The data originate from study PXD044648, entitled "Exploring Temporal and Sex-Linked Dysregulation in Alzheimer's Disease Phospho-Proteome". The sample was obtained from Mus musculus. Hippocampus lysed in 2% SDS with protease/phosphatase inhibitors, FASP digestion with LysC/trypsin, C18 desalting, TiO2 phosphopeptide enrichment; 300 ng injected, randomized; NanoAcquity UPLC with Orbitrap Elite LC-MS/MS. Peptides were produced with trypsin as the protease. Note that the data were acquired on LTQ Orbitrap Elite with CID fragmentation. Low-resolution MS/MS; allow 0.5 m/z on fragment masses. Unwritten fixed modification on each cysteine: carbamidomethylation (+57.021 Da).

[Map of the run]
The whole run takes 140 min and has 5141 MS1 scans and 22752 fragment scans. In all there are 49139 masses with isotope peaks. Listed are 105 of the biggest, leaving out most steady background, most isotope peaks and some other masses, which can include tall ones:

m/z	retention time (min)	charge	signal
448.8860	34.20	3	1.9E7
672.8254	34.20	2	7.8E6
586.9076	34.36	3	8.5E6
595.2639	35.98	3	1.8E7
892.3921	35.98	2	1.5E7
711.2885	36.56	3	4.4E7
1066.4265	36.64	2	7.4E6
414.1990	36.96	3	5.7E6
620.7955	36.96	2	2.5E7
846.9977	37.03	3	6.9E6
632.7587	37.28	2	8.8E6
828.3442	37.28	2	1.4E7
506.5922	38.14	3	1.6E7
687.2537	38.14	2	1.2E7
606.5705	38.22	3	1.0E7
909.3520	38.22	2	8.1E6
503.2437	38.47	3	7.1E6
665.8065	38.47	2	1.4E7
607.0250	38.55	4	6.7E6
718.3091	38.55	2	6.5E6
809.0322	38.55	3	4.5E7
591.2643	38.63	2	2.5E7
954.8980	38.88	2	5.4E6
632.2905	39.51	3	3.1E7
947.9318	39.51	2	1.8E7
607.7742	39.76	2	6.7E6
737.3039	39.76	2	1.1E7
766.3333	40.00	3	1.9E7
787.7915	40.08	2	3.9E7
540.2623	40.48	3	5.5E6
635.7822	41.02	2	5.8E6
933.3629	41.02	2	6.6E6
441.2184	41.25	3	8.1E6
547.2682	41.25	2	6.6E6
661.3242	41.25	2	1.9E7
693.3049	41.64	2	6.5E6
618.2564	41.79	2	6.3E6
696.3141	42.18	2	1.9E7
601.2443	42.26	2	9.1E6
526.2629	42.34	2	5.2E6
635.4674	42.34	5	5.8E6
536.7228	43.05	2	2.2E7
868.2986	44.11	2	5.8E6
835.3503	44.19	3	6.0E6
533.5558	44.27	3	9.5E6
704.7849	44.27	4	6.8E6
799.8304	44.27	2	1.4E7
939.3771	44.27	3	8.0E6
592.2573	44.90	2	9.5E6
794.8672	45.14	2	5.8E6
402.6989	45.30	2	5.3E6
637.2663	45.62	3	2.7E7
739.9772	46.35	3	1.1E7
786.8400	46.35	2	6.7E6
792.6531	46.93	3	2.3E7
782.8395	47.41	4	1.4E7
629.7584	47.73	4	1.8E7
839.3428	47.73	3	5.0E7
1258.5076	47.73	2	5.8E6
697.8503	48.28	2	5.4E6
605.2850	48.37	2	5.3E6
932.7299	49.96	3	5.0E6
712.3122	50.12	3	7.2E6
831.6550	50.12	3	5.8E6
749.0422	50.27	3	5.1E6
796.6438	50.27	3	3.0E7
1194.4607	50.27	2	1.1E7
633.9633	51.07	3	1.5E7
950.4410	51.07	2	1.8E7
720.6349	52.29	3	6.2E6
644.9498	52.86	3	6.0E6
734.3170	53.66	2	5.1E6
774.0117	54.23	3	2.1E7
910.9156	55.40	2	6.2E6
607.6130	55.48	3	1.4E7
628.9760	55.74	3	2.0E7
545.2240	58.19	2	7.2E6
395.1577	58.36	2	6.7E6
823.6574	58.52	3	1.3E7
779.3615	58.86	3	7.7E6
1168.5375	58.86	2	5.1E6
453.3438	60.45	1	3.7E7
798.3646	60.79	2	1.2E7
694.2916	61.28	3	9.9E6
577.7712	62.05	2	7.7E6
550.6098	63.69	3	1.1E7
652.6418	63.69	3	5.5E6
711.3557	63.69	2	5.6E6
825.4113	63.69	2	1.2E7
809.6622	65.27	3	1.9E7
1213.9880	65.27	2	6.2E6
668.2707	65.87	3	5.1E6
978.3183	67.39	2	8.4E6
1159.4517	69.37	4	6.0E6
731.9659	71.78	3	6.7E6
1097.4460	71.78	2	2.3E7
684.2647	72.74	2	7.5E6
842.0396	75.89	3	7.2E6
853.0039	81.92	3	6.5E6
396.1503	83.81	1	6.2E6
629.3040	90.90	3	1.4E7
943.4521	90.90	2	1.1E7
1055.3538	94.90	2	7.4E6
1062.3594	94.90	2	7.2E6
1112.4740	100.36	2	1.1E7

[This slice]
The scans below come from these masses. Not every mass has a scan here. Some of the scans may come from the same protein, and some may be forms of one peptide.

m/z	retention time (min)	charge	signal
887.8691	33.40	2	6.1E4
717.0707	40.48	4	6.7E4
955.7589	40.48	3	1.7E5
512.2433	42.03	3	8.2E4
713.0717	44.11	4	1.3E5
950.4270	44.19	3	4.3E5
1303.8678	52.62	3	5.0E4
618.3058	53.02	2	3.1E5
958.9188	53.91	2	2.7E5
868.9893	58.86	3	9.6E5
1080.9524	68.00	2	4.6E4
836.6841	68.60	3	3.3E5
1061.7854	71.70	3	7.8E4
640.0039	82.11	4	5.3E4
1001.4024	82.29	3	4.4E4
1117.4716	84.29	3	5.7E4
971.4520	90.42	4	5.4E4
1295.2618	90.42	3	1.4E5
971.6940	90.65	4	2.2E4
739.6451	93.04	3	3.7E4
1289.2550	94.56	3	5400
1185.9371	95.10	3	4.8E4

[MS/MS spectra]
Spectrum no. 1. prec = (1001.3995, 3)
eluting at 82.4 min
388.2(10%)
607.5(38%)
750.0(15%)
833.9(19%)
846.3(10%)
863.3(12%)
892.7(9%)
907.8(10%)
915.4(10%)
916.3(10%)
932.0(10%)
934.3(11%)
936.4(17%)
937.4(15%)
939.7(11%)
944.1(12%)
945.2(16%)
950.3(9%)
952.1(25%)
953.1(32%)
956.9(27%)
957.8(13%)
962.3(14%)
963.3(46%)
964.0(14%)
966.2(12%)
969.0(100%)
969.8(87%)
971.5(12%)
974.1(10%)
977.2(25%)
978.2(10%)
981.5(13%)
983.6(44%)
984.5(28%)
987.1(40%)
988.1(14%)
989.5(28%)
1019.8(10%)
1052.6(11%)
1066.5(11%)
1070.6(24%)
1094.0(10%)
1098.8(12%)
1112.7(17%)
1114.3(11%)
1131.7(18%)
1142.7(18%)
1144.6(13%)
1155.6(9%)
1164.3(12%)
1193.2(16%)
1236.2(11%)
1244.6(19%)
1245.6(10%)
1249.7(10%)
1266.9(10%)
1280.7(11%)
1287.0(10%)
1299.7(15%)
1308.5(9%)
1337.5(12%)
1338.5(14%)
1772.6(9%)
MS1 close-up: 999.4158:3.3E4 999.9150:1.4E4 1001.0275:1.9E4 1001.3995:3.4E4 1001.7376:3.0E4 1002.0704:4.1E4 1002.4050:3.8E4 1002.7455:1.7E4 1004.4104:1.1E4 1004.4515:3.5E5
Peak identities:
| m/z | ion |
|---|---|
| 388.2 | y4 |
| 607.5 | y11 2+ |
| 750.0 | y14 2+ |
| 846.3 | b16-H3PO4 2+ or b8-NH3 |
| 863.3 | b8 |
| 944.1 | b17 2+ |
| 969.0 | prec-H3PO4 3+ |
| 987.1 | y18 2+ |
| 1070.6 | y19 2+ |
| 1114.3 | y20 2+ |
| 1142.7 | y21 2+ |
| 1193.2 | y22 2+ |
| 1266.9 | y23 2+ |
| 1337.5 | b12 |
Putative peptide: GYSYFTGSS(ph)PPLS(ph)PSTPSES(ph)PTFSPGK
Probability correct: 80%
Could also be: something else (20%)

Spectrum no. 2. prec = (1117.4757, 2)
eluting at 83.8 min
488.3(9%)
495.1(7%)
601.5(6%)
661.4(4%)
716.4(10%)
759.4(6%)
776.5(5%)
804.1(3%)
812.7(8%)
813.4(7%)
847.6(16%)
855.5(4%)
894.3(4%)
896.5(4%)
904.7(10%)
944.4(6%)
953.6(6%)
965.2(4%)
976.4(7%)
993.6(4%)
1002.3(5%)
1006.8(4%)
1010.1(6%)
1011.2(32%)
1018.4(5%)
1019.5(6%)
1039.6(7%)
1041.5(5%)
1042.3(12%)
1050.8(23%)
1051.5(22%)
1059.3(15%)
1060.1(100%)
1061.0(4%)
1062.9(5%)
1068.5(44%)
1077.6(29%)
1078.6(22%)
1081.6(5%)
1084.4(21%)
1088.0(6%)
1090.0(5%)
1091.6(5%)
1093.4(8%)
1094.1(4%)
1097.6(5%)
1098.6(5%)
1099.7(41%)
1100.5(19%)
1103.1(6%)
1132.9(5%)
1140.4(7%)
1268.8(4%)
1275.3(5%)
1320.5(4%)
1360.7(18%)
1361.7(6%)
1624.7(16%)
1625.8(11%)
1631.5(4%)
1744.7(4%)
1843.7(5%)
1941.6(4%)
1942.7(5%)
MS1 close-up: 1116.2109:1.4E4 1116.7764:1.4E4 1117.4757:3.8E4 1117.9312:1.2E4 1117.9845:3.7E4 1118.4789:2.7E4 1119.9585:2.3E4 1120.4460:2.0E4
Peak identities:
| m/z | ion |
|---|---|
| 488.3 | y4 |
| 601.5 | y5 |
| 716.4 | y6 |
| 776.5 | b7-H3PO4 |
| 812.7 | y14 2+ |
| 847.6 | y7 |
| 896.5 | y15 2+ |
| 904.7 | y16-H3PO4 2+ |
| 944.4 | y16-H2O 2+ |
| 953.6 | y16 2+ |
| 976.4 | y8 |
| 1010.1 | y17 2+ |
| 1011.2 | b9-NH3 |
| 1059.3 | b10-H3PO4 |
| 1068.5 | prec-H3PO4 2+ |
| 1077.6 | y9 |
| 1078.6 | y9 M+1 |
| 1140.4 | b10-NH3 |
| 1360.7 | y12 |
| 1361.7 | y12 M+1 |
| 1624.7 | y14 |
| 1625.8 | y14 M+1 |
Putative peptide: QSLNS(ph)PS(ph)PGETEMDLLVTR
Probability correct: 98%
Could also be: -

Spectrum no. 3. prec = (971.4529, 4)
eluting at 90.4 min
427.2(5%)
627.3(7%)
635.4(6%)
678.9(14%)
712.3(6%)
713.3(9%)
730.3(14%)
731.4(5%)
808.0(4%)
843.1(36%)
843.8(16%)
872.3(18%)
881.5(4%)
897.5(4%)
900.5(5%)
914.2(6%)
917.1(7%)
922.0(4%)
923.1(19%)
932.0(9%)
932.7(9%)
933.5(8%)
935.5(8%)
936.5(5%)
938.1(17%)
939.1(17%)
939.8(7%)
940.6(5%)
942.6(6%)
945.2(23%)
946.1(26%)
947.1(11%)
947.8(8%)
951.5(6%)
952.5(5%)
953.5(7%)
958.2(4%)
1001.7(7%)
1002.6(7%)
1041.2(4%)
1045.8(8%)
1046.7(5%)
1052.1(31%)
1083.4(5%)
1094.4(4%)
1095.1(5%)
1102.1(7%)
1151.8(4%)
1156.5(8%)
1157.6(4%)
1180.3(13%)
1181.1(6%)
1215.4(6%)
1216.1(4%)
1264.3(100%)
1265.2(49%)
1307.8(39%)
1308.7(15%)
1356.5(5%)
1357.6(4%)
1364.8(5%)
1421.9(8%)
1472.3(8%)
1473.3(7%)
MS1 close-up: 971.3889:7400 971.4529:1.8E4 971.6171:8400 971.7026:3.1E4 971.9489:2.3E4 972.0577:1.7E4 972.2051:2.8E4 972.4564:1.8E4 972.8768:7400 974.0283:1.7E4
Peak identities:
| m/z | ion |
|---|---|
| 712.3 | b6-H2O |
| 713.3 | b6-NH3 |
| 730.3 | b6 |
| 731.4 | b6 M+1 |
| 808.0 | y14 2+ |
| 843.1 | y24 3+ |
| 872.3 | y25 3+ |
| 881.5 | y15 2+ |
| 917.1 | y16 2+ |
| 932.0 | b18-H2O 2+ |
| 1102.1 | y20 2+ |
| 1151.8 | y21 2+ |
| 1156.5 | b10 |
| 1180.3 | y22 2+ |
| 1264.3 | y24 2+ |
| 1307.8 | y25 2+ |
| 1356.5 | b12 |
| 1357.6 | b12 M+1 |
| 1421.9 | y27 2+ |
| 1472.3 | y28 2+ |
Putative peptide: QEESQQPLTDLSPAGVTVLGAFGDSPTPT(ph)PDHEEPR
Probability correct: 50%
Could also be: QEESQQPLTDLSPAGVTVLGAFGDS(ph)PTPTPDHEEPR (30%); QEESQQPLTDLSPAGVTVLGAFGDSPT(ph)PTPDHEEPR (15%)
The site of the modification is ambiguous.

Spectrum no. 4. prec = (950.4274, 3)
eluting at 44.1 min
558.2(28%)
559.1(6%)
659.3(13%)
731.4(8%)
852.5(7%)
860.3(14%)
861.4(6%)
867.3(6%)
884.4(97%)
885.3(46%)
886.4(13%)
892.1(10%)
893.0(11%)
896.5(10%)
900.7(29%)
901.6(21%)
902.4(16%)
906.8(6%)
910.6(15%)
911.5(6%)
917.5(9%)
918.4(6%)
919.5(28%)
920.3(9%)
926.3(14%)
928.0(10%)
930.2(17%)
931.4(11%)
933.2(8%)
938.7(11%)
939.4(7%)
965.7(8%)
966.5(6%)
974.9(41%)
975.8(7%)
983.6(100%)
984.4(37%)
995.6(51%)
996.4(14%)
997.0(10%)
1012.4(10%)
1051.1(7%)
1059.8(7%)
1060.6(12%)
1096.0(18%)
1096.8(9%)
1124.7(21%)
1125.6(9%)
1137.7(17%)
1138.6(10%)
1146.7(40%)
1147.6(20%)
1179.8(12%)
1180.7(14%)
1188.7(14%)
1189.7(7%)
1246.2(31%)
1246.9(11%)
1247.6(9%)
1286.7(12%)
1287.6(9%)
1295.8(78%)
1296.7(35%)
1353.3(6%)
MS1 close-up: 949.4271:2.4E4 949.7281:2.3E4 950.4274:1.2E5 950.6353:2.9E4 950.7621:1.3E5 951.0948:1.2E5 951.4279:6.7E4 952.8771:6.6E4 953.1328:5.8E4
Peak identities:
| m/z | ion |
|---|---|
| 558.2 | y5 |
| 559.1 | y5 M+1 |
| 659.3 | y6 |
| 731.4 | b6 |
| 860.3 | b7 |
| 861.4 | b7 M+1 |
| 867.3 | y8-NH3 |
| 884.4 | y8 |
| 885.3 | y8 M+1 |
| 906.8 | y23 3+ |
| 910.6 | b15-H2O 2+ |
| 919.5 | b15 2+ |
| 939.4 | b8-H2O |
| 983.6 | b16 2+ |
| 995.6 | y17 2+ |
| 1012.4 | y9 |
| 1051.1 | y18-H2O 2+ |
| 1096.0 | b18 2+ |
| 1124.7 | y19 2+ |
| 1146.7 | b19 2+ |
| 1188.7 | y20 2+ |
| 1246.2 | y21 2+ |
| 1295.8 | y22 2+ |
Putative peptide: MQVDQEEPHTEEQQQQPQTPAENK
Probability correct: 90%
Could also be: -

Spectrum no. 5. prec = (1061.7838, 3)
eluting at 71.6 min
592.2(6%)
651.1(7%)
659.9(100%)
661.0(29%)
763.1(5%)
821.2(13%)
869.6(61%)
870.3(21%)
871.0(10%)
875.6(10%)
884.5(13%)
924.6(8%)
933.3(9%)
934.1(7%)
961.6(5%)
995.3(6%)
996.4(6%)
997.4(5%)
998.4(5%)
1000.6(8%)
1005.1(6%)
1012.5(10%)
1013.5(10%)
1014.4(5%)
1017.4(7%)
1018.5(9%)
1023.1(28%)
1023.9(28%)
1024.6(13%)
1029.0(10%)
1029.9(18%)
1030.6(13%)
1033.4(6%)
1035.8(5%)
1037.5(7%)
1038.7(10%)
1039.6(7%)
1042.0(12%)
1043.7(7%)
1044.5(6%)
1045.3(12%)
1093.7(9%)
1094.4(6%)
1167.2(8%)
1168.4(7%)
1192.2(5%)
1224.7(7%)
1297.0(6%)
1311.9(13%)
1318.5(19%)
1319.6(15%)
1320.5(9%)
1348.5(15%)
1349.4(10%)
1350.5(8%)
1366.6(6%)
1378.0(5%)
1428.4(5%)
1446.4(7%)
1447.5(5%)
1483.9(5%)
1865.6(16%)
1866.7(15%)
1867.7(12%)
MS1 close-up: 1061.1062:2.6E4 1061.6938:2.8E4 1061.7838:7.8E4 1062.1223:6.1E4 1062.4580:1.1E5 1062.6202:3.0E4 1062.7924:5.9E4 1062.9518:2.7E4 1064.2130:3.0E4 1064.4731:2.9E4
Peak identities:
| m/z | ion |
|---|---|
| 592.2 | y5 |
| 659.9 | y12 2+ |
| 821.2 | y15 2+ or b15 2+ |
| 869.6 | y16 2+ or b16 2+ |
| 884.5 | b17-H3PO4 2+ |
| 924.6 | b17-H2O 2+ |
| 933.3 | b17 2+ or b18-H3PO4 2+ |
| 961.6 | y26 3+ |
| 995.3 | y27 3+ |
| 996.4 | y18 2+ |
| 1029.0 | prec-H3PO4 3+ |
| 1030.6 | b19 2+ |
| 1037.5 | y9 |
| 1093.7 | y20 2+ |
| 1167.2 | y21 2+ |
| 1224.7 | y22 2+ |
| 1311.9 | y24 2+ |
| 1318.5 | y12 |
| 1319.6 | y12 M+1 |
| 1348.5 | b13-H3PO4 |
| 1349.4 | b13-H3PO4 M+1 |
| 1446.4 | b13 |
| 1447.5 | b13 M+1 |
| 1865.6 | b17 |
| 1866.7 | b17 M+1 |
Putative peptide: SLTEMSSDFGHSS(ph)PPPQPPSMNSLSSENR
Probability correct: 65%
Could also be: SLTEMSSDFGHS(ph)SPPPQPPSMNSLSSENR (25%)
The site of the modification is ambiguous.

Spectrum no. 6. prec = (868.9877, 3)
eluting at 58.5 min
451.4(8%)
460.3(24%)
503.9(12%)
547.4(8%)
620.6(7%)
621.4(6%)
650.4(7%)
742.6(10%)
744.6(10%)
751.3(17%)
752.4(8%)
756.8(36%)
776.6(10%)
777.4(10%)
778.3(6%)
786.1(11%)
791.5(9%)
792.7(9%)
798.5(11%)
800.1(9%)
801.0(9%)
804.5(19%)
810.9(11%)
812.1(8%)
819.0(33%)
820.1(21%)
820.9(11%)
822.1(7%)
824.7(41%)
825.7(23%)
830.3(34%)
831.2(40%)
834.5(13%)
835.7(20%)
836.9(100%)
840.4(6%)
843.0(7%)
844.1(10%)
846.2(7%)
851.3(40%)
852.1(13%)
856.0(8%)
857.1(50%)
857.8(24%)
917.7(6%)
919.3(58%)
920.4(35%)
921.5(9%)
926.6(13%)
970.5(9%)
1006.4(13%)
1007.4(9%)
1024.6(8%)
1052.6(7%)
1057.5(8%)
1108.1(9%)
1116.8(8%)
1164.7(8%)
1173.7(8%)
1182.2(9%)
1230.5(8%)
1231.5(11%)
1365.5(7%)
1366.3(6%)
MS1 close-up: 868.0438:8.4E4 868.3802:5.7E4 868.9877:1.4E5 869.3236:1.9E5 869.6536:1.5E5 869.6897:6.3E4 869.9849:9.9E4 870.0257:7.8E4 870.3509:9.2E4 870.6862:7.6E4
Peak identities:
| m/z | ion |
|---|---|
| 460.3 | y9 2+ or b4-H3PO4 |
| 503.9 | y10 2+ |
| 547.4 | y11 2+ |
| 620.6 | y12 2+ |
| 650.4 | y6 |
| 751.3 | y7 |
| 752.4 | y7 M+1 |
| 756.8 | b12 2+ |
| 791.5 | b13-H2O 2+ |
| 800.1 | b13 2+ |
| 843.0 | y16 2+ |
| 844.1 | b14 2+ |
| 919.3 | y9 |
| 920.4 | y9 M+1 |
| 926.6 | y17 2+ |
| 1006.4 | y10 |
| 1007.4 | y10 M+1 |
| 1024.6 | y19 2+ |
| 1108.1 | y20 2+ |
| 1116.8 | b20-H3PO4 2+ |
| 1365.5 | b11 |
| 1366.3 | b11 M+1 |
Putative peptide: ETCS(ph)PVS(ph)EGEEFSSPATNTCGAK
Probability correct: 70%
Could also be: ET(ph)CS(ph)PVSEGEEFSSPATNTCGAK (15%); ET(ph)CSPVS(ph)EGEEFSSPATNTCGAK (5%)
The site of the modification is ambiguous.

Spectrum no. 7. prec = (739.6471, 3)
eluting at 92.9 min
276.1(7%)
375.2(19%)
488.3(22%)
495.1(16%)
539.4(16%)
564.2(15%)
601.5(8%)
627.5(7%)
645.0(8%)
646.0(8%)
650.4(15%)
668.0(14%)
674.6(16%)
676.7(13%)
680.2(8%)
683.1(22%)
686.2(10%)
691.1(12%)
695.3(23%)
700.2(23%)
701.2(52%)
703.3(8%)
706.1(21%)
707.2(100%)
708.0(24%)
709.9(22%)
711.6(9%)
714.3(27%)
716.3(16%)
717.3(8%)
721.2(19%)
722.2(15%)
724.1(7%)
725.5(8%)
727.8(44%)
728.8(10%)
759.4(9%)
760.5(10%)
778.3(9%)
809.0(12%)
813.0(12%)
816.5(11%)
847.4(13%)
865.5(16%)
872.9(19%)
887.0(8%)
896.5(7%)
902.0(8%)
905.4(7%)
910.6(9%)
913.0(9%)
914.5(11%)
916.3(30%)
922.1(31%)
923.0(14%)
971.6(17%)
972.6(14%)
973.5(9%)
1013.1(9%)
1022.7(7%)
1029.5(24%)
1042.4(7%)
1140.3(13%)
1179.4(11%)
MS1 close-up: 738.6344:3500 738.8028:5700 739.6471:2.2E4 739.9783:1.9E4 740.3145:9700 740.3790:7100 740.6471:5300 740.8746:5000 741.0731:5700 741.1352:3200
Relative to scan 2, the neutral mass is about 17.02 Da lighter. The peaks in common include that scan's y4, y5, y6, y7, y14 2+ and y15 2+.
Peak identities:
| m/z | ion |
|---|---|
| 276.1 | y2 |
| 375.2 | y3 |
| 488.3 | y4 |
| 495.1 | b5-H3PO4 |
| 539.4 | y9 2+ |
| 601.5 | y5 |
| 707.2 | prec-H3PO4 3+ |
| 716.3 | y6 |
| 717.3 | y6 M+1 |
| 809.0 | b14 2+ |
| 813.0 | y14 2+ |
| 816.5 | b15-H3PO4 2+ |
| 847.4 | y7 |
| 865.5 | b15 2+ |
| 872.9 | b16-H3PO4 2+ |
| 896.5 | y15 2+ |
| 913.0 | b16-H2O 2+ |
| 922.1 | b16 2+ |
| 971.6 | b17 2+ |
| 1042.4 | b10-H3PO4 |
| 1140.3 | b10 |
Putative peptide: (pyro)-QSLNS(ph)PS(ph)PGETEMDLLVTR
Probability correct: 85%
Could also be: (pyro)-QS(ph)LNSPS(ph)PGETEMDLLVTR (10%)
The site of the modification is ambiguous.

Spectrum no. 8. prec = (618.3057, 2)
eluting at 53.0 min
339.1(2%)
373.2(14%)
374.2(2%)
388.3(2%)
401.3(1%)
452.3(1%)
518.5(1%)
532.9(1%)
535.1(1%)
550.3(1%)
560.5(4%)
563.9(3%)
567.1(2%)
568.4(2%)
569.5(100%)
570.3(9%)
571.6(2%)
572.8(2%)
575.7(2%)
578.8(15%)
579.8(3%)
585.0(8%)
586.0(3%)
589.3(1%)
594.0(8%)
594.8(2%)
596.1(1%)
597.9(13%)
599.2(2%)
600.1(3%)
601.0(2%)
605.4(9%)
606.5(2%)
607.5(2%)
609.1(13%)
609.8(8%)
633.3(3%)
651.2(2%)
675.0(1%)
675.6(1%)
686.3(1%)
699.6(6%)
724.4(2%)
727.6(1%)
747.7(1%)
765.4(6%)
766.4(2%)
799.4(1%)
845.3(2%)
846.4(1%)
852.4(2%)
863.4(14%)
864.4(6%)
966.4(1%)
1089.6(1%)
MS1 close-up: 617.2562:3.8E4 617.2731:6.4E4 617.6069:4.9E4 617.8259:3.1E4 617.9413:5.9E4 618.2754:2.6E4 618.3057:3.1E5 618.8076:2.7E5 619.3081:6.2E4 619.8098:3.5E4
Peak identities:
| m/z | ion |
|---|---|
| 339.1 | b3-H3PO4 |
| 373.2 | y3 |
| 374.2 | y3 M+1 |
| 452.3 | b4-H3PO4 |
| 569.5 | prec-H3PO4 2+ |
| 609.1 | prec-H2O 2+ |
| 633.3 | b5-H2O |
| 651.2 | b5 |
| 765.4 | b7-H3PO4 |
| 766.4 | b7-H3PO4 M+1 |
| 863.4 | b7 |
| 864.4 | b7 M+1 |
Putative peptide: RLS(ph)LTPDPEK
Probability correct: 98%
Could also be: -

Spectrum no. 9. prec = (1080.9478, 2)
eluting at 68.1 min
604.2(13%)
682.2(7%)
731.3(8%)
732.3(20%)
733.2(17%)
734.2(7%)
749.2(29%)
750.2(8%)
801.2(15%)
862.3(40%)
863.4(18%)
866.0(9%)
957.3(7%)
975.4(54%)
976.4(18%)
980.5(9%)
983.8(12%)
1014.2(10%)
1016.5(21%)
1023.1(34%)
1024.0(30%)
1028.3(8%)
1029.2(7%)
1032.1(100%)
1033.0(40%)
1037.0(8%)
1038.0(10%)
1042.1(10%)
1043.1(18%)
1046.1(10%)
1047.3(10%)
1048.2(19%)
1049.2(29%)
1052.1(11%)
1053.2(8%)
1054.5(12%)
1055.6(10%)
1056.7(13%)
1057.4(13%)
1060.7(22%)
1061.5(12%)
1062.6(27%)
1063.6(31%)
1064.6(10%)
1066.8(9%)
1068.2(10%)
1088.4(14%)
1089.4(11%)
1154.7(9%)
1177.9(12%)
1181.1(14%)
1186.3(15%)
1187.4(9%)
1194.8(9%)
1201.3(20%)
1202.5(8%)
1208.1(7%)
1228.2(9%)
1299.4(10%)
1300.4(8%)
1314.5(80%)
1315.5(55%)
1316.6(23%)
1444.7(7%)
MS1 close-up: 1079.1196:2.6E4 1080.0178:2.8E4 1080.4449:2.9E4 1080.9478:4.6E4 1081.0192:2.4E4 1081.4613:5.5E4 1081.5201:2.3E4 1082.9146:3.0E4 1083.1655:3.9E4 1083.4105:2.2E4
Peak identities:
| m/z | ion |
|---|---|
| 604.2 | y5 |
| 733.2 | y6 |
| 734.2 | y6 M+1 |
| 749.2 | b7-H3PO4 |
| 750.2 | b7-H3PO4 M+1 |
| 862.3 | y7 |
| 863.4 | y7 M+1 |
| 957.3 | y8-H2O |
| 975.4 | y8 |
| 976.4 | y8 M+1 |
| 980.5 | y16 2+ |
| 1032.1 | prec-H3PO4 2+ |
| 1088.4 | b10-H3PO4 |
| 1089.4 | b10-H3PO4 M+1 |
| 1186.3 | b10 |
| 1187.4 | b10 M+1 |
| 1299.4 | b11 |
| 1300.4 | b11 M+1 |
| 1314.5 | y11 |
| 1315.5 | y11 M+1 |
Putative peptide: NSGYDT(ph)EPEIIEETNVDR
Probability correct: 75%
Could also be: NS(ph)GYDTEPEIIEETNVDR (15%)
The site of the modification is ambiguous.

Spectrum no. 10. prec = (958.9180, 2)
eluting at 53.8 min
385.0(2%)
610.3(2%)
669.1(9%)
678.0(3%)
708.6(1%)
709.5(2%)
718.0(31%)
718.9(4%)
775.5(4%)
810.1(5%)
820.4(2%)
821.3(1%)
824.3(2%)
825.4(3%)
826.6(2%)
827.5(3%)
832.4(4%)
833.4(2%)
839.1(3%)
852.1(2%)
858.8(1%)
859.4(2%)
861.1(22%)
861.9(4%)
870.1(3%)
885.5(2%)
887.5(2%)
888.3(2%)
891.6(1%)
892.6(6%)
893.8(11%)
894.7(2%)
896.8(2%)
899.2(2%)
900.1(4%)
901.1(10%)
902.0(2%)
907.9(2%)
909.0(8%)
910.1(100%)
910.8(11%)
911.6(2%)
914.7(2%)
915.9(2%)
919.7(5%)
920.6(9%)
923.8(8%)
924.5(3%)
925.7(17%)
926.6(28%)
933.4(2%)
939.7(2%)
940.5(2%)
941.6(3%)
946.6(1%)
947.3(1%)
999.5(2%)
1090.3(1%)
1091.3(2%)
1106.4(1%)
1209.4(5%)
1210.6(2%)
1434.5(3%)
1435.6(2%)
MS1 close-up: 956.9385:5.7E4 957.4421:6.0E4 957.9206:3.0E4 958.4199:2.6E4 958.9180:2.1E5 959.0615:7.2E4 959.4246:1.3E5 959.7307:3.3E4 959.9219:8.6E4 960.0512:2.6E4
Peak identities:
| m/z | ion |
|---|---|
| 385.0 | b4-H3PO4 |
| 610.3 | b6-H3PO4 |
| 718.0 | y13 2+ |
| 775.5 | y14 2+ |
| 810.1 | y15-H3PO4 2+ |
| 820.4 | b8-H3PO4 |
| 832.4 | y8 |
| 833.4 | y8 M+1 |
| 901.1 | y9-H3PO4 or b8-NH3 |
| 910.1 | prec-H3PO4 2+ |
| 1209.4 | y11 |
| 1210.6 | y11 M+1 |
| 1434.5 | y13 |
| 1435.6 | y13 M+1 |
Putative peptide: SLS(ph)DPKPLS(ph)PTAEESAK
Probability correct: 65%
Could also be: S(ph)LSDPKPLS(ph)PTAEESAK (20%); SLS(ph)DPKPLSPTAEES(ph)AK (5%); SLS(ph)DPKPLSPT(ph)AEESAK (5%)
The site of the modification is ambiguous.

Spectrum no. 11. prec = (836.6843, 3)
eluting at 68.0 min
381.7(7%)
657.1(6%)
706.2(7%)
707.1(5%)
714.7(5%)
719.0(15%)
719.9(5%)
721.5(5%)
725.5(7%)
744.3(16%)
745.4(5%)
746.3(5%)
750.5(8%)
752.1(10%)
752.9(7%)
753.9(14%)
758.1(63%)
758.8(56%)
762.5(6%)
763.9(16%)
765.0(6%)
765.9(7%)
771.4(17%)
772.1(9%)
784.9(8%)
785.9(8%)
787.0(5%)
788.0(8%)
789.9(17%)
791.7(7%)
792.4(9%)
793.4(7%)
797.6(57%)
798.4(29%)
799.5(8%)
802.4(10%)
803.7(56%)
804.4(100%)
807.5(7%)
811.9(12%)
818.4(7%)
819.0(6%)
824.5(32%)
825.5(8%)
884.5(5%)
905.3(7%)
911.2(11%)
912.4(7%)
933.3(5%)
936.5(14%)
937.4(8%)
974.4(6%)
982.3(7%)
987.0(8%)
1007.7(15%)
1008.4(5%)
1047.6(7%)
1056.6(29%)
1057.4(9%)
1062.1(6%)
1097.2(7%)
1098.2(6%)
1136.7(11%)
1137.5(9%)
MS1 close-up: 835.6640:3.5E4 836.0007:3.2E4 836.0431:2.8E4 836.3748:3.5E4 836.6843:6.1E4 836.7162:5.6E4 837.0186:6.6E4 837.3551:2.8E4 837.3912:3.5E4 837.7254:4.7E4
Peak identities:
| m/z | ion |
|---|---|
| 706.2 | b12 2+ |
| 714.7 | b13-H3PO4 2+ |
| 719.0 | y12 2+ |
| 744.3 | y6 |
| 745.4 | y6 M+1 |
| 750.5 | b14-H3PO4 2+ |
| 763.9 | b13 2+ |
| 792.4 | b7 |
| 802.4 | y13 2+ |
| 804.4 | prec-H3PO4 3+ |
| 807.5 | b8-H3PO4 |
| 884.5 | y8-H3PO4 |
| 905.3 | b8 |
| 911.2 | y7 |
| 912.4 | y7 M+1 |
| 974.4 | b9-H3PO4 |
| 982.3 | y8 |
| 1007.7 | y17 2+ or y18-H3PO4 2+ |
| 1056.6 | y18 2+ |
| 1062.1 | b19-H3PO4 2+ |
| 1097.2 | y9 |
Putative peptide: SKT(ph)PPSNLS(ph)PIEDAS(ph)PTEELR
Probability correct: 40%
Could also be: S(ph)KTPPSNLS(ph)PIEDAS(ph)PTEELR (35%); SKTPPS(ph)NLS(ph)PIEDAS(ph)PTEELR (10%); something else (15%)
The site of the modification is ambiguous.

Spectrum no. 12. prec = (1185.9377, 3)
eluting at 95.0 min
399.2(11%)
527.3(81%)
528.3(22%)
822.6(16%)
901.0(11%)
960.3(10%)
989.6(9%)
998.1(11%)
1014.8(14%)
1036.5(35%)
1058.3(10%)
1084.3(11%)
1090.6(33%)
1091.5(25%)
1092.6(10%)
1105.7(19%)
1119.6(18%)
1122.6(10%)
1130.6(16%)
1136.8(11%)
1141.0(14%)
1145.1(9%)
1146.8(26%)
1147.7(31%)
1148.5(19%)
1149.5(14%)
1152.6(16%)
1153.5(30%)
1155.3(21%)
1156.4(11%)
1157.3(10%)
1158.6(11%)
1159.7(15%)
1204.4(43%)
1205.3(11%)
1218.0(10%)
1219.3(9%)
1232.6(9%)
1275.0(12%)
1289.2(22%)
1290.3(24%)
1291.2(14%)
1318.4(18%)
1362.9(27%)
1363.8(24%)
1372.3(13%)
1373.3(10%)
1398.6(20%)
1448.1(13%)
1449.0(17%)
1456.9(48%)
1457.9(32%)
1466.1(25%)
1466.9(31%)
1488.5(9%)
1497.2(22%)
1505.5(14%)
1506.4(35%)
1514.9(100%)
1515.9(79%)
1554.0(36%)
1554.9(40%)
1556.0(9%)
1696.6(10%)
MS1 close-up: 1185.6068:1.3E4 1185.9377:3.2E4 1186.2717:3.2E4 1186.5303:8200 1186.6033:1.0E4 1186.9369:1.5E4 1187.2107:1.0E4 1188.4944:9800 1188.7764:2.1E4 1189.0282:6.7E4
Peak identities:
| m/z | ion |
|---|---|
| 527.3 | y5 |
| 822.6 | y8 |
| 901.0 | y16 2+ |
| 989.6 | y9 |
| 1036.5 | y28 3+ |
| 1090.6 | y10 |
| 1091.5 | y10 M+1 |
| 1130.6 | b11-H2O |
| 1147.7 | y31 3+ |
| 1155.3 | y21-H3PO4 2+ or y20 2+ |
| 1204.4 | y21 2+ |
| 1289.2 | y23 2+ |
| 1318.4 | b24-H3PO4 2+ or y12 |
| 1362.9 | y24 2+ |
| 1398.6 | y25 2+ |
| 1449.0 | y26 2+ |
| 1466.1 | b27-H3PO4 2+ |
| 1505.5 | y27 2+ |
| 1514.9 | b27 2+ |
| 1554.0 | y28 2+ |
Putative peptide: N(deam)GIYPLTAFGLPRPQQPQQEEVTS(ph)PVVPPSVK selected as M+1
Probability correct: 75%
Could also be: NGIYPLTAFGLPRPQQ(deam)PQQEEVTS(ph)PVVPPSVK selected as M+1 (5%); NGIYPLTAFGLPRPQ(deam)QPQQEEVTS(ph)PVVPPSVK selected as M+1 (5%); something else (15%)

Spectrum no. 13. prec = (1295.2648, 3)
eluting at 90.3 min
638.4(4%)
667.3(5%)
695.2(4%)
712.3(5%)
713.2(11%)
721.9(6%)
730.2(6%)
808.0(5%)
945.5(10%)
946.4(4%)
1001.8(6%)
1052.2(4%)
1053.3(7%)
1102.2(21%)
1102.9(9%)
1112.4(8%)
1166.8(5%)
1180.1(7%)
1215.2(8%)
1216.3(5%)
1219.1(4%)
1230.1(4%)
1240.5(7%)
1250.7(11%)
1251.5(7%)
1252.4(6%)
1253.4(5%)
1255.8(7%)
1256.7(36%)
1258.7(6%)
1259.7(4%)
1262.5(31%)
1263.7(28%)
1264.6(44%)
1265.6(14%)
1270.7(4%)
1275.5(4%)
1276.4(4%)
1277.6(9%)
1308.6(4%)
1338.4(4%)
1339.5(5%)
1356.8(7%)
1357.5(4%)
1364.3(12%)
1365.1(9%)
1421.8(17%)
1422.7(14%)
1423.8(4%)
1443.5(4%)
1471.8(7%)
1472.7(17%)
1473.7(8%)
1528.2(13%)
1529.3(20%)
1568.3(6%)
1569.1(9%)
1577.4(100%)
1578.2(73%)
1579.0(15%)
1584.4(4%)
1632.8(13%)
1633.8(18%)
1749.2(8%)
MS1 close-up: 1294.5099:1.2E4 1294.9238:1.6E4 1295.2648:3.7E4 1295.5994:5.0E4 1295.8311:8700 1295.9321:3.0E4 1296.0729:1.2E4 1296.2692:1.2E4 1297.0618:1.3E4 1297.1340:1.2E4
Peak identities:
| m/z | ion |
|---|---|
| 638.4 | y11 2+ |
| 667.3 | y5 |
| 712.3 | b6-H2O |
| 713.2 | b6-NH3 |
| 721.9 | y12 2+ |
| 808.0 | y14 2+ |
| 945.5 | y17 2+ |
| 1102.2 | y20 2+ |
| 1102.9 | y21-H3PO4 2+ |
| 1166.8 | y23-H3PO4 2+ |
| 1180.1 | y22 2+ |
| 1215.2 | y24-H3PO4 2+ |
| 1262.5 | prec-H3PO4 3+ |
| 1275.5 | y11 |
| 1356.8 | b12 |
| 1364.3 | y26 2+ |
| 1421.8 | y27 2+ |
| 1577.4 | y30 2+ |
| 1749.2 | y33 2+ |
Putative peptide: QEESQQPLTDLSPAGVTVLGAFGDS(ph)PTPTPDHEEPR selected as M+1
Probability correct: 55%
Could also be: QEESQQPLTDLSPAGVTVLGAFGDSPTPT(ph)PDHEEPR selected as M+1 (20%); QEESQQPLTDLSPAGVTVLGAFGDSPT(ph)PTPDHEEPR selected as M+1 (15%)
The site of the modification is ambiguous.

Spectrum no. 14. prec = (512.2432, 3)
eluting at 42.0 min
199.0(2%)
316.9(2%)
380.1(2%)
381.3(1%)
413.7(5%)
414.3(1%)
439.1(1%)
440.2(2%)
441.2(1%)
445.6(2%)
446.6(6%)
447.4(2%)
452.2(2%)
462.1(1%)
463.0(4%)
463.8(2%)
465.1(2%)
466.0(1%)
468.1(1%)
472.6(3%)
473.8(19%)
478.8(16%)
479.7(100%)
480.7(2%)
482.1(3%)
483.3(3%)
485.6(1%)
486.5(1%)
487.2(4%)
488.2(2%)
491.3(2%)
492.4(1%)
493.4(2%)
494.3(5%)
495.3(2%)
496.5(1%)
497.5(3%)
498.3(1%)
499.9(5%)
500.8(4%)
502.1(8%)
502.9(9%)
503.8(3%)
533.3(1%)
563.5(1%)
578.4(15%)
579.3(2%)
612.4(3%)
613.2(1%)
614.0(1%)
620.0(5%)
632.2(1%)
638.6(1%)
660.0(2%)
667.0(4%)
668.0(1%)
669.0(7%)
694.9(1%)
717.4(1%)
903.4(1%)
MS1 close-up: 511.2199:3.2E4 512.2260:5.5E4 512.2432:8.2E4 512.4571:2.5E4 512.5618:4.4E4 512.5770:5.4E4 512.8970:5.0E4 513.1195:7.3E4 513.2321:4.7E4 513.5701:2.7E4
Peak identities:
| m/z | ion |
|---|---|
| 380.1 | b3 |
| 465.1 | y8 2+ |
| 478.8 | y12 3+ |
| 479.7 | prec-H3PO4 3+ |
| 502.1 | b9 2+ |
| 578.4 | y10 2+ |
| 620.0 | y11-H3PO4 2+ |
Putative peptide: TPT(ph)PEPAEVETRK
Probability correct: 99%
Could also be: -

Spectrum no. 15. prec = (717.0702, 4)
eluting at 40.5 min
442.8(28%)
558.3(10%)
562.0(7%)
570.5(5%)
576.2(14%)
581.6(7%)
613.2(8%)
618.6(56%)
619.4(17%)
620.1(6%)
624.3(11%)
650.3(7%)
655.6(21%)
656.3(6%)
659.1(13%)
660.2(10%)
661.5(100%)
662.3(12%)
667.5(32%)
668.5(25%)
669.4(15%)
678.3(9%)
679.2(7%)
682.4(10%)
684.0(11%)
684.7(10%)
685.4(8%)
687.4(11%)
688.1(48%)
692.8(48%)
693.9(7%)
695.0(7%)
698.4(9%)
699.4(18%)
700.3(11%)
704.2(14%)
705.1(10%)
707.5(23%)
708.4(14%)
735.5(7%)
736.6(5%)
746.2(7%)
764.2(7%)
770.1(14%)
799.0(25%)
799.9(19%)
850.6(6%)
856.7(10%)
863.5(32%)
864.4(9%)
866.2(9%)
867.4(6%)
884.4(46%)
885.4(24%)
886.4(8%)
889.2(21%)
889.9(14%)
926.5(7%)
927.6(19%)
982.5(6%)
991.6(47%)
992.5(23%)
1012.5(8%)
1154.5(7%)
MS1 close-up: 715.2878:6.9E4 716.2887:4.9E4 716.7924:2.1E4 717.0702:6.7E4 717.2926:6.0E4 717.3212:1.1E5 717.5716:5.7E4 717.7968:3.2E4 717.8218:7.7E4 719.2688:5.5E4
Relative to scan 4, this peptide measures about 15.99 Da heavier. The peaks in common include scan 4's y5, y8 and y9. Shifted by that mass, divided by the ion's charge: that scan's b15 2+ to 927.6, b16 2+ to 991.6, b19 2+ to 1154.5.
Peak identities:
| m/z | ion |
|---|---|
| 442.8 | y8 2+ |
| 558.3 | y5 |
| 735.5 | b12 2+ |
| 863.5 | b14 2+ |
| 884.4 | y8 |
| 885.4 | y8 M+1 |
| 927.6 | b15 2+ |
| 982.5 | b16-H2O 2+ |
| 991.6 | b16 2+ |
| 1012.5 | y9 |
| 1154.5 | b19 2+ |
Putative peptide: M(ox)QVDQEEPHTEEQQQQPQTPAENK
Probability correct: 90%
Could also be: -

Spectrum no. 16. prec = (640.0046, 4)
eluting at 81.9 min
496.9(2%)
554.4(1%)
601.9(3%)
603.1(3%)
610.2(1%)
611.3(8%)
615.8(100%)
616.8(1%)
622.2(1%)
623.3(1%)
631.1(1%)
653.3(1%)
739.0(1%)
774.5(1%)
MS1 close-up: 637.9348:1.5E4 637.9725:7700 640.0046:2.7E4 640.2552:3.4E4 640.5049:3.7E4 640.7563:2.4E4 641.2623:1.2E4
Peak identities:
| m/z | ion |
|---|---|
| 496.9 | b8 2+ |
| 615.8 | prec-H3PO4 4+ |
Putative peptide: FGIHVYQFPECDS(ph)DEDEDFK
Probability correct: 50%
Could also be: FGIHVY(ph)QFPECDSDEDEDFK (10%); something else (40%)
The site of the modification is ambiguous.

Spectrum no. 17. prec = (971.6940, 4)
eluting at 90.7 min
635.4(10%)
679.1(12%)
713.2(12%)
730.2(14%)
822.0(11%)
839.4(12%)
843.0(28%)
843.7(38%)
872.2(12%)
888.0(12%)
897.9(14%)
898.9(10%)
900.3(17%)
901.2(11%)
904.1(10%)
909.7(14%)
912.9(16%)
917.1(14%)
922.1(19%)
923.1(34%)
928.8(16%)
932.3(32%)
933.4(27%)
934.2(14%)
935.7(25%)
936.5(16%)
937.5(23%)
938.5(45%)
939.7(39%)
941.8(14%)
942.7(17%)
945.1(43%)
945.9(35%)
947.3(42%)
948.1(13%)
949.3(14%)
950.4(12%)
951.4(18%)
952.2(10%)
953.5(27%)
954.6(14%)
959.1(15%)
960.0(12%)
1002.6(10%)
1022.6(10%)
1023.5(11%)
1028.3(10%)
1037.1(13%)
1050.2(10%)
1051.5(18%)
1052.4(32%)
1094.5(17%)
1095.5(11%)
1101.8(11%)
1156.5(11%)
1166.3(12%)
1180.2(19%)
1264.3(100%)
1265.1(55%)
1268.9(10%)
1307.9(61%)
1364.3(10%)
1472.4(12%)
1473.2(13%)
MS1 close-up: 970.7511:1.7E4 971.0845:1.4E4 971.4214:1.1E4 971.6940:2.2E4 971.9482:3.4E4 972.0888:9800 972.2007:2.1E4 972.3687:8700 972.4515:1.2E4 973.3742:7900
Peak identities:
| m/z | ion |
|---|---|
| 730.2 | b6 |
| 917.1 | y16 2+ |
| 932.3 | b18-H2O 2+ |
| 947.3 | prec-H3PO4 4+ |
| 1023.5 | b9-H2O |
| 1051.5 | y19 2+ |
| 1156.5 | b10 |
| 1180.2 | y22 2+ |
| 1264.3 | y24 2+ |
| 1307.9 | y25 2+ |
| 1364.3 | y26 2+ |
| 1472.4 | y28 2+ |
Putative peptide: QEESQQPLTDLSPAGVTVLGAFGDS(ph)PTPTPDHEEPR selected as M+1
Probability correct: 30%
Could also be: QEESQQPLTDLSPAGVTVLGAFGDSPT(ph)PTPDHEEPR selected as M+1 (15%); QEESQQPLTDLSPAGVTVLGAFGDSPTPT(ph)PDHEEPR selected as M+1 (15%); something else (40%)
The site of the modification is ambiguous.

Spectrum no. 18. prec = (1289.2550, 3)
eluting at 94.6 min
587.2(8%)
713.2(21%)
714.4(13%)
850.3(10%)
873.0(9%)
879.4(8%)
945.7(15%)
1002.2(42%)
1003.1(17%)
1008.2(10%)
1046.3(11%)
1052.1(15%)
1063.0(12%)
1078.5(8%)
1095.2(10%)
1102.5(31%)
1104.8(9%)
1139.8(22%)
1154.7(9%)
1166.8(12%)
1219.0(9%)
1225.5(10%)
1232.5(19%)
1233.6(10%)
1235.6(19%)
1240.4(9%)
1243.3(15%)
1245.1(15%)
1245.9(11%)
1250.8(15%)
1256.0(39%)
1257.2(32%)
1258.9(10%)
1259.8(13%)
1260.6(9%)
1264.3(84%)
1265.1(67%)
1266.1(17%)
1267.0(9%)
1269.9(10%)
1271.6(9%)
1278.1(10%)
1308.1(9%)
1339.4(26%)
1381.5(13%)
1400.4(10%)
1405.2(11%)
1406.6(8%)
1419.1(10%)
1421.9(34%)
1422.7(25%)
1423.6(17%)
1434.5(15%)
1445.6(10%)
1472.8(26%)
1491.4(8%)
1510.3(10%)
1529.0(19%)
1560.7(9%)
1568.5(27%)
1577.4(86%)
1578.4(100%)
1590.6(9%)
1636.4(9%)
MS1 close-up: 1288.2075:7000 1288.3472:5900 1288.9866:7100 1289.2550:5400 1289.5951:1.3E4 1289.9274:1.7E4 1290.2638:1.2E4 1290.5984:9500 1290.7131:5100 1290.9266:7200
Peak identities:
| m/z | ion |
|---|---|
| 713.2 | b6 |
| 714.4 | b6 M+1 |
| 879.4 | y7 |
| 1002.2 | y18 2+ |
| 1264.3 | y24 2+ |
| 1308.1 | y25 2+ |
| 1339.4 | b12 |
| 1421.9 | y27 2+ |
| 1529.0 | y29 2+ |
| 1577.4 | y30 2+ |
Putative peptide: (pyro)-QEESQQPLTDLSPAGVTVLGAFGDS(ph)PTPTPDHEEPR
Probability correct: 35%
Could also be: (pyro)-QEESQQPLTDLSPAGVTVLGAFGDSPTPT(ph)PDHEEPR (30%); (pyro)-QEESQQPLTDLSPAGVTVLGAFGDSPT(ph)PTPDHEEPR (25%)
The site of the modification is ambiguous.

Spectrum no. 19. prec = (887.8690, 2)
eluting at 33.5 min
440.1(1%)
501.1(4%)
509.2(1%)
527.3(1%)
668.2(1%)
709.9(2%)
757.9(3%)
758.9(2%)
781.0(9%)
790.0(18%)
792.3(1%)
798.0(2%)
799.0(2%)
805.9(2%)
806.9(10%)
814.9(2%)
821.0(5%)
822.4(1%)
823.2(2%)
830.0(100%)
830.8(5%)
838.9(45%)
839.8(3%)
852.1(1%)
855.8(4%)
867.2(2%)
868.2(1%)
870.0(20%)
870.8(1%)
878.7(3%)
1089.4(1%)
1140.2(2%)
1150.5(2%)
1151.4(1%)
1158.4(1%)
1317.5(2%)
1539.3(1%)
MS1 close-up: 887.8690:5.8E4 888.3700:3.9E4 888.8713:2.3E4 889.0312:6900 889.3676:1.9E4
Peak identities:
| m/z | ion |
|---|---|
| 501.1 | y5 |
| 527.3 | b5-H3PO4 |
| 668.2 | y6 |
| 838.9 | prec-H3PO4 2+ |
| 878.7 | prec-H2O 2+ |
| 1089.4 | b10-H2O |
| 1150.5 | y11 |
| 1151.4 | y11 M+1 |
Putative peptide: EEAKS(ph)PGEAKS(ph)PGEAK
Probability correct: 99%
Could also be: -

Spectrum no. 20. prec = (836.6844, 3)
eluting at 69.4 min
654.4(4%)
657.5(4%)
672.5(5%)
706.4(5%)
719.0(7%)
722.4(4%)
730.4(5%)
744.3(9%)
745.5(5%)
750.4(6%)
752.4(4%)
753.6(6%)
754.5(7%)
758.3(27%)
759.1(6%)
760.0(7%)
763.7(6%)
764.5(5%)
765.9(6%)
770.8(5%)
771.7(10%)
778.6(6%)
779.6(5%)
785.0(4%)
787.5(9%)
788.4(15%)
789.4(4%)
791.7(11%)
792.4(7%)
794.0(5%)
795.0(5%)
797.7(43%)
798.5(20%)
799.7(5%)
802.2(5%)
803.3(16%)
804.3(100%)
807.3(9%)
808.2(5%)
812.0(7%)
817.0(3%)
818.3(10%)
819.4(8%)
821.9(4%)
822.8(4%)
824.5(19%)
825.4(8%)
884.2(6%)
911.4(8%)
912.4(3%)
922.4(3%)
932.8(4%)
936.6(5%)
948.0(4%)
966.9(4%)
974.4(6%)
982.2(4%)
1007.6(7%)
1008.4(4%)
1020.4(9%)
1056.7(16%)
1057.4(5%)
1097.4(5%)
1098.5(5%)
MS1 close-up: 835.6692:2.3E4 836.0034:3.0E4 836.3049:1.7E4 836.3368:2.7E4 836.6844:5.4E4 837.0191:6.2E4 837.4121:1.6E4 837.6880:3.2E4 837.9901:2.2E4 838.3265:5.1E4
Peak identities:
| m/z | ion |
|---|---|
| 657.5 | b12-H3PO4 2+ |
| 744.3 | y6 |
| 745.5 | y6 M+1 |
| 750.4 | b14-H3PO4 2+ |
| 792.4 | b7 |
| 804.3 | prec-H3PO4 3+ |
| 911.4 | y7 |
| 912.4 | y7 M+1 |
| 974.4 | b9-H3PO4 |
| 1056.7 | y18 2+ |
| 1097.4 | y9 |
Putative peptide: SKT(ph)PPSNLS(ph)PIEDAS(ph)PTEELR
Probability correct: 30%
Could also be: S(ph)KTPPSNLS(ph)PIEDAS(ph)PTEELR (25%); SKT(ph)PPSNLS(ph)PIEDASPT(ph)EELR (15%); S(ph)KTPPSNLS(ph)PIEDASPT(ph)EELR (15%); something else (15%)
The site of the modification is ambiguous.

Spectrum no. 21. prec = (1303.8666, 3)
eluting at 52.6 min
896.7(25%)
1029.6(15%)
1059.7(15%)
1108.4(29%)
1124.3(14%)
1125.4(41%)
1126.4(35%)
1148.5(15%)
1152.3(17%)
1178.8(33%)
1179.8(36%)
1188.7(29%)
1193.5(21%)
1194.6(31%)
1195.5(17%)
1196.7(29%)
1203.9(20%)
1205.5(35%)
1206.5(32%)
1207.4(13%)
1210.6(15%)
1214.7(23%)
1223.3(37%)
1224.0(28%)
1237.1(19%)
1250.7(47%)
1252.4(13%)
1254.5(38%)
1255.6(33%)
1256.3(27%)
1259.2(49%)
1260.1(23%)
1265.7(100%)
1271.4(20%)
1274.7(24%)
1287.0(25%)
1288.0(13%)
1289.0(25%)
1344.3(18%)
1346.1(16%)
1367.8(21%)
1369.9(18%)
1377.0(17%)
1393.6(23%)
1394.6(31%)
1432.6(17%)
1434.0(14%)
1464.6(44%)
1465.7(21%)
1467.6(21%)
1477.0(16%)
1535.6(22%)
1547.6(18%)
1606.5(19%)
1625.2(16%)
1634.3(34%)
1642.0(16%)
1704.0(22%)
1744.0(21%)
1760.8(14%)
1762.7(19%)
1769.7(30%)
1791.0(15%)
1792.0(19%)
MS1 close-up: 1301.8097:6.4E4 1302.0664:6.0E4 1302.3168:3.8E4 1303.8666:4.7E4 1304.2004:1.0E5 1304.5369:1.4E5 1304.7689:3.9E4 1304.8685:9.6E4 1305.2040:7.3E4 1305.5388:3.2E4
Peak identities:
| m/z | ion |
|---|---|
| 896.7 | y18 2+ |
| 1059.7 | b19 2+ |
| 1108.4 | y11-NH3 |
| 1124.3 | b20 2+ |
| 1125.4 | y11 |
| 1126.4 | y11 M+1 |
| 1152.3 | b21 2+ |
| 1194.6 | y34 3+ or y12-H3PO4 |
| 1223.3 | b23 2+ |
| 1259.2 | b24 2+ |
| 1271.4 | prec-H3PO4 3+ |
| 1344.3 | b13 or b26-H3PO4 2+ |
| 1393.6 | y13 |
| 1464.6 | y14 |
| 1465.7 | y14 M+1 |
| 1477.0 | y28 2+ or b29-H3PO4 2+ |
| 1535.6 | y15 |
| 1606.5 | y16 |
| 1634.3 | y31 2+ |
| 1762.7 | y33 2+ |
Putative peptide: EAQGQEGEEAEEGEEKEEEEGAAATS(ph)PPAEEAASPEK
Probability correct: 50%
Could also be: EAQGQEGEEAEEGEEKEEEEGAAATSPPAEEAAS(ph)PEK (35%); something else (15%)
The site of the modification is ambiguous.

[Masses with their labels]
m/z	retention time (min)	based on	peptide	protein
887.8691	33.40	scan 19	EEAKS(ph)PGEAKS(ph)PGEAK	Nefh
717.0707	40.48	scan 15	M(ox)QVDQEEPHTEEQQQQPQTPAENK	Hspa4
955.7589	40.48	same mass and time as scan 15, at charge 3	M(ox)QVDQEEPHTEEQQQQPQTPAENK	Hspa4
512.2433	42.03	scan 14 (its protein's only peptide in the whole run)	TPT(ph)PEPAEVETRK	Nrbp1 (rests on one peptide)
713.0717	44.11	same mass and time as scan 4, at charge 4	MQVDQEEPHTEEQQQQPQTPAENK	Hspa4
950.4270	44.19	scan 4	MQVDQEEPHTEEQQQQPQTPAENK	Hspa4
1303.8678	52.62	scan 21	EAQGQEGEEAEEGEEKEEEEGAAATS(ph)PPAEEAASPEK (site uncertain)	Nefh
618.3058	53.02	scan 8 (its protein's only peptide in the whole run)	RLS(ph)LTPDPEK	Fkbp15 (rests on one peptide)
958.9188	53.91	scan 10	SLS(ph)DPKPLS(ph)PTAEESAK (site uncertain)	Bsn
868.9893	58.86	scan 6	ETCS(ph)PVS(ph)EGEEFSSPATNTCGAK (site uncertain)	Slc7a14
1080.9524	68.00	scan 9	NSGYDT(ph)EPEIIEETNVDR (site uncertain)	RIKEN cDNA D430041D05 gene (A0A2R8VKG2)
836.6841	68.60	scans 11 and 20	SKT(ph)PPSNLS(ph)PIEDAS(ph)PTEELR (site uncertain)	Bsn
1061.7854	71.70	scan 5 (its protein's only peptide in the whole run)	SLTEMSSDFGHSS(ph)PPPQPPSMNSLSSENR (site uncertain)	Cyld (rests on one peptide)
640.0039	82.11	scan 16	FGIHVYQFPECDS(ph)DEDEDFK (only a guess)	Septin5, if the peptide is right
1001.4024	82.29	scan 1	GYSYFTGSS(ph)PPLS(ph)PSTPSES(ph)PTFSPGK (uncertain)	Bsn, if the peptide is right
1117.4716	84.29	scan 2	QSLNS(ph)PS(ph)PGETEMDLLVTR	RIKEN cDNA D430041D05 gene (A0A2R8VKG2)
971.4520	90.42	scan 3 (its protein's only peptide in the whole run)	QEESQQPLTDLSPAGVTVLGAFGDSPTPT(ph)PDHEEPR (site uncertain)	Pianp (rests on one peptide)
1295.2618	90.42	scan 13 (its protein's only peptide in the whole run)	QEESQQPLTDLSPAGVTVLGAFGDS(ph)PTPTPDHEEPR selected as M+1 (site uncertain)	Pianp (rests on one peptide)
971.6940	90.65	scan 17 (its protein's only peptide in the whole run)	QEESQQPLTDLSPAGVTVLGAFGDS(ph)PTPTPDHEEPR selected as M+1 (only a guess)	Pianp, if the peptide is right (rests on one peptide)
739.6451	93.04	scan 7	(pyro)-QSLNS(ph)PS(ph)PGETEMDLLVTR (site uncertain)	RIKEN cDNA D430041D05 gene (A0A2R8VKG2)
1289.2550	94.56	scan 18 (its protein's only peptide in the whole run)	(pyro)-QEESQQPLTDLSPAGVTVLGAFGDS(ph)PTPTPDHEEPR (site uncertain)	Pianp (rests on one peptide)
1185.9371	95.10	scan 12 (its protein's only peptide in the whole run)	N(deam)GIYPLTAFGLPRPQQPQQEEVTS(ph)PVVPPSVK selected as M+1 (uncertain)	Nrbp1 (rests on one peptide)

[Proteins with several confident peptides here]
- Scans 2, 7 and 9: 2 peptides of RIKEN cDNA D430041D05 gene (D430041D05Rik, A0A2R8VKG2). These scans cover residues 1725-1743 and 1752-1769 of its 2099 residues.
- Scans 10, 11 and 20: 2 peptides of Protein bassoon (Bsn, O88737). These scans cover residues 1100-1120 and 2858-2874 of its 3942 residues. Scan 1 may belong here too.
- Scans 12 and 14: 2 peptides of Nuclear receptor-binding protein (Nrbp1, Q99J45). These scans cover residues 399-443 of its 535 residues.
- Scans 19 and 21: 2 peptides of Neurofilament heavy polypeptide (Nefh, P19246). These scans cover residues 475-511 and 519-534 of its 1090 residues.